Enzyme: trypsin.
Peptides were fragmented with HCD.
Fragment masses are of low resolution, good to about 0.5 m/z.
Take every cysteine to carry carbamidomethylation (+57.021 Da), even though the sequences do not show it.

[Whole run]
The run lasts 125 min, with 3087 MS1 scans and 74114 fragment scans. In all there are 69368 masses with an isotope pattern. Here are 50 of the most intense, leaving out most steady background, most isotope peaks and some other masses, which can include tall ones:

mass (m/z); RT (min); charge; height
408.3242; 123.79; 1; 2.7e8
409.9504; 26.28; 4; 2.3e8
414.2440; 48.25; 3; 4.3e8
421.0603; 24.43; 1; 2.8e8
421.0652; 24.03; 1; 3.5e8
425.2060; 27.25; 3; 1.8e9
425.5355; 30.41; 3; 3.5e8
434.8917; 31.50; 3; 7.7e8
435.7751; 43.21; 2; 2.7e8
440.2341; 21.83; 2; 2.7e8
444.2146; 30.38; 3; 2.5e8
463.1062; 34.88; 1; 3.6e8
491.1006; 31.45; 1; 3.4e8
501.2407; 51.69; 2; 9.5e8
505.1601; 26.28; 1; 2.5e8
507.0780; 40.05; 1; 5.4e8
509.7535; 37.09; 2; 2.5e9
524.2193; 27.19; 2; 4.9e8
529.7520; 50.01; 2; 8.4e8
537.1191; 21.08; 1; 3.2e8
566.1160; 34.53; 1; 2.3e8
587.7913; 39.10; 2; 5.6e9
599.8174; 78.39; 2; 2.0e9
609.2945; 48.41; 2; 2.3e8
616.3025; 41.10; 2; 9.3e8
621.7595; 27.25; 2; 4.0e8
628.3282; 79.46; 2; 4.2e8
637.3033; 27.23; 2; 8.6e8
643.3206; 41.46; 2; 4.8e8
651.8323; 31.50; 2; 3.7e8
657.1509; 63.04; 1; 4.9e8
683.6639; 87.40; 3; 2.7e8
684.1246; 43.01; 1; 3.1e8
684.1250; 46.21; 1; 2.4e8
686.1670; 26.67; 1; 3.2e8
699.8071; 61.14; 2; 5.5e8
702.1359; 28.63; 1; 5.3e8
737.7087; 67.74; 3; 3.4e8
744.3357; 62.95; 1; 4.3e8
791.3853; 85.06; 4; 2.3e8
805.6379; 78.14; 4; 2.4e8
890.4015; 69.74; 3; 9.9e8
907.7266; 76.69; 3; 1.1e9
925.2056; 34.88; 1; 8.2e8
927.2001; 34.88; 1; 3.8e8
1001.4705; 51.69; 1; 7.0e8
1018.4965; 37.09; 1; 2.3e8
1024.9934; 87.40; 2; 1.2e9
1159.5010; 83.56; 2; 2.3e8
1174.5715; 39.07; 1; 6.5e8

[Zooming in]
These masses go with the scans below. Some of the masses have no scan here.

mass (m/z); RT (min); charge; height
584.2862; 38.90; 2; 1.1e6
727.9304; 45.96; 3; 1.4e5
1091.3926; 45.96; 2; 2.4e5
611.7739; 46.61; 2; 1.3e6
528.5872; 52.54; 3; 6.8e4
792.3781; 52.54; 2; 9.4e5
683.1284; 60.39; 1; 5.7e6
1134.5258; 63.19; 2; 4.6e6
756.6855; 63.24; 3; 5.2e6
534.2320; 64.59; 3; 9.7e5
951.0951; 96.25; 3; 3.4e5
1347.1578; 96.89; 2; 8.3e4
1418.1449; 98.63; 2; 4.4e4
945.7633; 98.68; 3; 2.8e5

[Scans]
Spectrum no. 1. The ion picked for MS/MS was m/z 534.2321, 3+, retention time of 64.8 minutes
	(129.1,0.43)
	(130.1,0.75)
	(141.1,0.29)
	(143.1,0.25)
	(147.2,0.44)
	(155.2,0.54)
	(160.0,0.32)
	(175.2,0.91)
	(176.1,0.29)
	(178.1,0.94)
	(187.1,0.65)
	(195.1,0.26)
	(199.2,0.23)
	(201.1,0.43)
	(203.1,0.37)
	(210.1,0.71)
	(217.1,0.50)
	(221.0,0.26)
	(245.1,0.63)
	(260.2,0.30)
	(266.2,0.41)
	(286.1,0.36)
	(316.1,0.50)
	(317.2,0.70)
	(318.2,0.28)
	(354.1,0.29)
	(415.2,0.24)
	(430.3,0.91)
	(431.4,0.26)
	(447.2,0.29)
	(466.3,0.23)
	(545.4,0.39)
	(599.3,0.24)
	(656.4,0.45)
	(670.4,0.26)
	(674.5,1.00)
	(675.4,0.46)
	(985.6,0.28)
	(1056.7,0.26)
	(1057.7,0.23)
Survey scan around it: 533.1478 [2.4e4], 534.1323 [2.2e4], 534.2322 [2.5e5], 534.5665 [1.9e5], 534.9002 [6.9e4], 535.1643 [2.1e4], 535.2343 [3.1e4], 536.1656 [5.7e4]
Interpreted peaks:
* 245.1 = y7^2+
* 147.2 = y1
* 129.1 = y1-H2O
* 415.2 = y6-NH3
Sequences that fit:
1. GGGGAGGGGGGGGGAGGGGGGGGGGK (about even)

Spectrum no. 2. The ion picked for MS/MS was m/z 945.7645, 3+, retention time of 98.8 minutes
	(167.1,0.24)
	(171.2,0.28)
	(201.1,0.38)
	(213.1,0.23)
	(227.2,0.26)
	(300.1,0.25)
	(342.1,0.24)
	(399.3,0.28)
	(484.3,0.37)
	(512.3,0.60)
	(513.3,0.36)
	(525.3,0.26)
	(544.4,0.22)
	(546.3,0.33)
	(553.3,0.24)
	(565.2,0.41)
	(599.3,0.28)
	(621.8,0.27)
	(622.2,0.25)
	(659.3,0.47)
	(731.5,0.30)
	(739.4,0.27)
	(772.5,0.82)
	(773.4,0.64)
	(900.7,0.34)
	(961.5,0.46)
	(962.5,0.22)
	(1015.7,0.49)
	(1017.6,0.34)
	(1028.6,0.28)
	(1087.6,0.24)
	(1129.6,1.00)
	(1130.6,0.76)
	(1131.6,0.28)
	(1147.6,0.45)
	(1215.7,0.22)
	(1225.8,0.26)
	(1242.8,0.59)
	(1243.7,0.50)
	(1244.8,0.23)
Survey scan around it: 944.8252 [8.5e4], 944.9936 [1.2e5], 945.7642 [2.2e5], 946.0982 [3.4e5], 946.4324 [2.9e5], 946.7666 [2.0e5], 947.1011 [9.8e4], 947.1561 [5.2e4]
Interpreted peaks:
* 1129.6 = b10
* 772.5 = b7
* 1130.6 = b10 iso1
* 512.3 = b5
* 1242.8 = b11
* 1243.7 = b11 iso1
* 1015.7 = b9
* 659.3 = b6
* 961.5 = y9
* 1147.6 = y11
* 900.7 = b8
* 546.3 = y5
* 399.3 = b4
* 1225.8 = b11-NH3
* 213.1 = b2
* 962.5 = y9 iso1
Sequences that fit:
1. DPEGLFLQDNIVAEFSVDENGHMSAT (almost certain)

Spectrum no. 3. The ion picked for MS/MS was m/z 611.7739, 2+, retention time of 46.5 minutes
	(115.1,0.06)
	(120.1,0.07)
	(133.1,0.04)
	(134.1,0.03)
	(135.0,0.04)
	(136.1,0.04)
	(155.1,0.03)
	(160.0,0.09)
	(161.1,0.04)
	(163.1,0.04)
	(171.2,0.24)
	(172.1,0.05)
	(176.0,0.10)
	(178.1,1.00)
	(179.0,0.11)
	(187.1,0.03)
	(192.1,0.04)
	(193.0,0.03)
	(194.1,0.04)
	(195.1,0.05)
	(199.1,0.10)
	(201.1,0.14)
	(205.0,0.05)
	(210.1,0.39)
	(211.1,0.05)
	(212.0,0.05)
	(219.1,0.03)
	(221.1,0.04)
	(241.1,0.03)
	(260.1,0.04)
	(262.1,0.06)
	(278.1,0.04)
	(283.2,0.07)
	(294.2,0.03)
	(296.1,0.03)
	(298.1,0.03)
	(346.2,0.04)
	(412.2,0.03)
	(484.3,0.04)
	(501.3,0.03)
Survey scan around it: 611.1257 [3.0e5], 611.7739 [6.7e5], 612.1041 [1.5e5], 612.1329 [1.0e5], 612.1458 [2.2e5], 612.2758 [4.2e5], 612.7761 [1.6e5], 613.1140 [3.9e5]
Interpreted peaks:
* 171.2 = a2
* 201.1 = y2-H2O
* 199.1 = b2
* 120.1 = imm F
* 346.2 = b3
* 501.3 = y5
* 219.1 = y2
Sequences that fit:
1. VVFTDCPGQEA (about even)

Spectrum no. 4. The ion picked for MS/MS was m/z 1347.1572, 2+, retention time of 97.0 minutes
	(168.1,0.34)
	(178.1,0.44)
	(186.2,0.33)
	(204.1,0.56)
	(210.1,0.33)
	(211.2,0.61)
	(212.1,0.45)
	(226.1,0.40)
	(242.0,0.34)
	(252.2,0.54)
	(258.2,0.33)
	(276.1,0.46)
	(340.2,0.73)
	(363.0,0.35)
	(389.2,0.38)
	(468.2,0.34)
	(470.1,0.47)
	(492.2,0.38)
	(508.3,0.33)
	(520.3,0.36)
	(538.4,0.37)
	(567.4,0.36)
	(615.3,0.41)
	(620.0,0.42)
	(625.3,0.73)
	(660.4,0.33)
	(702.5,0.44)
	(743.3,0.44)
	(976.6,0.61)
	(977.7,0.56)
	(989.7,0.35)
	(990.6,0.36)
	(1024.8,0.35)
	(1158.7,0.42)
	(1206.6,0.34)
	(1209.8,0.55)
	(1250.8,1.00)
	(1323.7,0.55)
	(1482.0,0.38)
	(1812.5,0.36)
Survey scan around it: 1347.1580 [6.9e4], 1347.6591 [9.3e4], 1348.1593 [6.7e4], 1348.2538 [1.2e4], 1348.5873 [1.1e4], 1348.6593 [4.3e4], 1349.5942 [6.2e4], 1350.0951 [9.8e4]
Interpreted peaks:
* 1250.8 = y11
* 276.1 = y2
* 389.2 = y3
Sequences that fit:
1. SSSLSEPLEESSPIAAIFDTENLEK (about even)

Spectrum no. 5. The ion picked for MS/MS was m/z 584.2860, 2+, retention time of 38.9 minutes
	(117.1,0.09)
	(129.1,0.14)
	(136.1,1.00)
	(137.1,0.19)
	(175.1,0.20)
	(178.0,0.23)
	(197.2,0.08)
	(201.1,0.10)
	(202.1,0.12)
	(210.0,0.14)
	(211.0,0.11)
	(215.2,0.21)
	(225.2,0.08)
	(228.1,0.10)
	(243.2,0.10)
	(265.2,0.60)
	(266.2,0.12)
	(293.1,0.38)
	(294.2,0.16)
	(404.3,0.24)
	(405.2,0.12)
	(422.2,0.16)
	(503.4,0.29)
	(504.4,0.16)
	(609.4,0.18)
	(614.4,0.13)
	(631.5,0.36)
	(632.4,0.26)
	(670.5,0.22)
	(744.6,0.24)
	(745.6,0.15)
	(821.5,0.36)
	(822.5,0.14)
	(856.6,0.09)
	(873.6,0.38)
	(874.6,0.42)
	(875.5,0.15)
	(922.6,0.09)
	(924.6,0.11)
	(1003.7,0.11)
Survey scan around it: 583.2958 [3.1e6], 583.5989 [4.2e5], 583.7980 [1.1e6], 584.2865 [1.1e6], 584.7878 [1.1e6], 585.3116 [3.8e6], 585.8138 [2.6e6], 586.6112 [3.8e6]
Interpreted peaks:
* 265.2 = a2
* 293.1 = b2
* 404.3 = y4
* 215.2 = y2-NH3
* 175.1 = y1
* 422.2 = b3
* 875.5 = y8
Sequences that fit:
1. YEELQTTAGR (highly likely)

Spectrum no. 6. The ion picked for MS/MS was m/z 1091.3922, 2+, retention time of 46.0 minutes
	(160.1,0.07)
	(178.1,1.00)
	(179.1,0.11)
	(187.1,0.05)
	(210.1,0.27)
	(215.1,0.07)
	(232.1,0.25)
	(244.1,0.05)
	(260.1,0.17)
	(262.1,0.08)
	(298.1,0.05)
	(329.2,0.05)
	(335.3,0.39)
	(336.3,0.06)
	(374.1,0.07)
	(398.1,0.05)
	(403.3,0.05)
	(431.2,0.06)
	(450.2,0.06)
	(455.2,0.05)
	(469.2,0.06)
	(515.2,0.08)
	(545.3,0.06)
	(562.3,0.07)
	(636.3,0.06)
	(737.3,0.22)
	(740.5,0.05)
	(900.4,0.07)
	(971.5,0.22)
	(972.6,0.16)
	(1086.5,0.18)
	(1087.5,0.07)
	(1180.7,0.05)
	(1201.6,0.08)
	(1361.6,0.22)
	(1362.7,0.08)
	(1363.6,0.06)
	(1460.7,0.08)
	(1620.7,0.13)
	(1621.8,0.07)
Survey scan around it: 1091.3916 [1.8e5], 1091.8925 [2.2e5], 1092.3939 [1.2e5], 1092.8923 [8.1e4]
Interpreted peaks:
* 335.3 = y2
* 232.1 = a2
* 1361.6 = y11
* 737.3 = y6
* 971.5 = y8
* 1086.5 = y9
* 260.1 = b2
* 972.6 = y8 iso1
* 1620.7 = y13
* 1460.7 = y12
* 1362.7 = y11 iso1
* 1201.6 = y10
* 1087.5 = y9 iso1
* 1621.8 = y13 iso1
* 374.1 = b3
* 900.4 = y7
* 431.2 = b4
* 450.2 = y3
* 636.3 = y5
* 545.3 = b5-NH3
* 403.3 = a4
Sequences that fit:
1. CVNGMCVCDDAYTGEDCR (almost certain)

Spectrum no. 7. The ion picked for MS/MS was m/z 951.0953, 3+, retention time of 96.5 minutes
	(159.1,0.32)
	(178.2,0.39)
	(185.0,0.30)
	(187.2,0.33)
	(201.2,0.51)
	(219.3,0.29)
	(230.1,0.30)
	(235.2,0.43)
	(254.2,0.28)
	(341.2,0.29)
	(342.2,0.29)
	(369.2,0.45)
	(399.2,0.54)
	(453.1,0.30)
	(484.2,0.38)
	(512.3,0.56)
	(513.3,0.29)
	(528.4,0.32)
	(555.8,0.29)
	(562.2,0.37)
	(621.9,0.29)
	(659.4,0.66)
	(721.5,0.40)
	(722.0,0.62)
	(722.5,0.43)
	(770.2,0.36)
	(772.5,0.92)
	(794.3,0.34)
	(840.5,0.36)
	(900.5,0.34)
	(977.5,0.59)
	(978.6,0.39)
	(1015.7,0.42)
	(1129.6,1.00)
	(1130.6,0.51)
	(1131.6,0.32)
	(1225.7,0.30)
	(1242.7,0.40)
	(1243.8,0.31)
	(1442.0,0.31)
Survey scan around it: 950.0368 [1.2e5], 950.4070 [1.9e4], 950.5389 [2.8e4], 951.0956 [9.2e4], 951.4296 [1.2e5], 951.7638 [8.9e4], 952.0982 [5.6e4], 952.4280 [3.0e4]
Against scan 2, the neutral mass is about 15.99 Da heavier. The peaks in common include that scan's b4, b5, b6, b7, b8, b9, b10 and b11. Moved by the same mass: scan 2's y5 to 562.2, y9 to 977.5.
Interpreted peaks:
* 1129.6 = b10
* 772.5 = b7
* 659.4 = b6
* 977.5 = y9
* 512.3 = b5
* 399.2 = b4
* 1130.6 = b10 iso1
* 1015.7 = b9
* 1242.7 = b11
* 978.6 = y9 iso1
* 562.2 = y5
* 900.5 = b8
* 1243.8 = b11 iso1
* 1225.7 = b11-NH3
* 342.2 = b3
* 621.9 = b11^2+
Sequences that fit:
1. DPEGLFLQDNIVAEFSVDENGHM[+15.9949]SAT (highly likely)

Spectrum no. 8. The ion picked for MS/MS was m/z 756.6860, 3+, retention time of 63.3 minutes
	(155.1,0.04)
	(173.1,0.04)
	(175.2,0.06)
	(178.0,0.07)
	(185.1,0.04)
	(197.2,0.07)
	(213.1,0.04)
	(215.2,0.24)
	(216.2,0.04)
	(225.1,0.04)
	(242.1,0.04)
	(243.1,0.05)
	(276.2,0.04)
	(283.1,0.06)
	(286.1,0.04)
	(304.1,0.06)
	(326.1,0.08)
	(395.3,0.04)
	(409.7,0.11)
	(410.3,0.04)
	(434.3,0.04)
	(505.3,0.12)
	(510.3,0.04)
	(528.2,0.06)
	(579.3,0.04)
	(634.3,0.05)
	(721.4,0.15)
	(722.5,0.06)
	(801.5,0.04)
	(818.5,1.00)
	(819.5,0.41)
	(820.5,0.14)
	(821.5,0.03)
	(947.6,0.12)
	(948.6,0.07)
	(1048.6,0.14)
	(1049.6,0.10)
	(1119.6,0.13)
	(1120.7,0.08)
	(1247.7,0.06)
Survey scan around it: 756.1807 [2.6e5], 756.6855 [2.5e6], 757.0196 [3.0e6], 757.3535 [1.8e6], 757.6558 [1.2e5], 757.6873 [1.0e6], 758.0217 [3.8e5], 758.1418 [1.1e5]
Interpreted peaks:
* 818.5 = y7
* 819.5 = y7 iso1
* 215.2 = a2
* 721.4 = y6
* 1048.6 = y9
* 1119.6 = y10
* 505.3 = y4
* 947.6 = y8
* 409.7 = y7^2+
* 1049.6 = y9 iso1
* 326.1 = b3-H2O
* 1120.7 = y10 iso1
* 948.6 = y8 iso1
* 175.2 = y1
* 1247.7 = y11
* 528.2 = b5-H2O
* 722.5 = y6 iso1
* 243.1 = b2
* 634.3 = y5
* 225.1 = b2-H2O
* 434.3 = y3
* 801.5 = y7-NH3
Sequences that fit:
1. EITSDFQSLQATEPSEACVR (almost certain)

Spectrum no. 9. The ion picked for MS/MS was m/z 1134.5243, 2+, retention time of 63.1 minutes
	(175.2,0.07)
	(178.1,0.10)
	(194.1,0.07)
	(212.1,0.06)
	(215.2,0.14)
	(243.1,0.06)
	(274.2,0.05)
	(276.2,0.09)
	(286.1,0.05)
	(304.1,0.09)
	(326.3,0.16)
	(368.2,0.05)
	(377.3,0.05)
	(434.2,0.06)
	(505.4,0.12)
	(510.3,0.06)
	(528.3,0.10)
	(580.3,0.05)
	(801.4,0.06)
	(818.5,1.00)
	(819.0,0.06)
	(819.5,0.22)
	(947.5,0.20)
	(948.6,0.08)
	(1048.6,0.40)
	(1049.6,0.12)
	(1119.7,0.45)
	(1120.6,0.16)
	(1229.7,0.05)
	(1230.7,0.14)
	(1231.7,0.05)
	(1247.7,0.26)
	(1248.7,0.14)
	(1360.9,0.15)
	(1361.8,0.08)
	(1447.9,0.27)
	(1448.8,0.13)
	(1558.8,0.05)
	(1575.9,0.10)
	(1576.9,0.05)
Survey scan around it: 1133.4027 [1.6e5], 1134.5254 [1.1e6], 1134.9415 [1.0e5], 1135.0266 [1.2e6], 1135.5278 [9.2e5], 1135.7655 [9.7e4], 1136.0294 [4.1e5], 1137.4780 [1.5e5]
Same neutral mass as scan 8, in a different charge state and at about the same time. Recurring here: that scan's y1, y3, y4, y7, y8, y9, y10 and y11.
Interpreted peaks:
* 818.5 = y7
* 1119.7 = y10
* 1048.6 = y9
* 1447.9 = y13
* 1247.7 = y11
* 947.5 = y8
* 1120.6 = y10 iso1
* 326.3 = b3-H2O
* 1360.9 = y12
* 215.2 = a2
* 1248.7 = y11 iso1
* 1230.7 = y11-NH3
* 1448.8 = y13 iso1
* 1049.6 = y9 iso1
* 505.4 = y4
* 1575.9 = y14
* 528.3 = b5-H2O
* 948.6 = y8 iso1
* 1361.8 = y12 iso1
* 175.2 = y1
* 801.4 = y7-NH3
* 434.2 = y3
* 243.1 = b2
* 1229.7 = y11-H2O
* 1576.9 = y14 iso1
* 274.2 = y2
* 1558.8 = y14-NH3
* 1231.7 = y11-NH3 iso1
Sequences that fit:
1. EITSDFQSLQATEPSEACVR (almost certain)

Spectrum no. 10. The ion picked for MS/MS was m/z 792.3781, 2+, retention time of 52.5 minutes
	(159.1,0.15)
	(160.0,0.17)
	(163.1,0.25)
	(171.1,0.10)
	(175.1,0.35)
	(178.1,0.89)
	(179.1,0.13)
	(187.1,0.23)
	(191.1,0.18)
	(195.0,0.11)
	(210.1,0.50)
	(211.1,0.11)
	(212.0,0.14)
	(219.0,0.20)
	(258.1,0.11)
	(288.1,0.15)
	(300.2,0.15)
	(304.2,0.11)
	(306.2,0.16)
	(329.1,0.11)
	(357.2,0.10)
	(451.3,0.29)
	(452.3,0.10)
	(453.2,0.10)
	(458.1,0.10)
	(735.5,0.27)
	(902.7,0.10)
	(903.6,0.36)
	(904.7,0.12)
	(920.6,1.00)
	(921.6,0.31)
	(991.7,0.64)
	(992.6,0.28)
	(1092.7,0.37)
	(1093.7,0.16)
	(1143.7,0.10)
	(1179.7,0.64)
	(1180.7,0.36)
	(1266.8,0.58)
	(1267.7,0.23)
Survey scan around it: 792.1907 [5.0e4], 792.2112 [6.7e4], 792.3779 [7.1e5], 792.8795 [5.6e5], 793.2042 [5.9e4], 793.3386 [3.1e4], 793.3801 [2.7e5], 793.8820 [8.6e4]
Interpreted peaks:
* 920.6 = y8
* 991.7 = y9
* 1179.7 = y11
* 1266.8 = y12
* 1092.7 = y10
* 1180.7 = y11 iso1
* 903.6 = y8-NH3
* 175.1 = y1
* 921.6 = y8 iso1
* 451.3 = y3
* 992.6 = y9 iso1
* 735.5 = y6
* 1267.7 = y12 iso1
* 187.1 = b2
* 1093.7 = y10 iso1
* 159.1 = a2
* 300.2 = b3-H2O
* 904.7 = y8-NH3 iso1
* 304.2 = y2
* 452.3 = y3 iso1
Sequences that fit:
1. VSMSSTAQGGNIFER (almost certain)

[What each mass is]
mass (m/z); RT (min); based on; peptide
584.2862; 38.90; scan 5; YEELQTTAGR
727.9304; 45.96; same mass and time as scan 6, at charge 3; CVNGMCVCDDAYTGEDCR
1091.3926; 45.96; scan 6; CVNGMCVCDDAYTGEDCR
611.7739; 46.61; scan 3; VVFTDCPGQEA (uncertain)
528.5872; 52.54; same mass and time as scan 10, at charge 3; VSMSSTAQGGNIFER
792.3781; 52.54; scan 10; VSMSSTAQGGNIFER
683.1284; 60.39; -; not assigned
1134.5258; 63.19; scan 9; EITSDFQSLQATEPSEACVR
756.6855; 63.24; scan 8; EITSDFQSLQATEPSEACVR
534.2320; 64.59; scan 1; GGGGAGGGGGGGGGAGGGGGGGGGGK (uncertain)
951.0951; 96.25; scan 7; DPEGLFLQDNIVAEFSVDENGHM[+15.9949]SAT
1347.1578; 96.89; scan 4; SSSLSEPLEESSPIAAIFDTENLEK (uncertain)
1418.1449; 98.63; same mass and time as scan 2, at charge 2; DPEGLFLQDNIVAEFSVDENGHMSAT
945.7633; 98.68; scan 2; DPEGLFLQDNIVAEFSVDENGHMSAT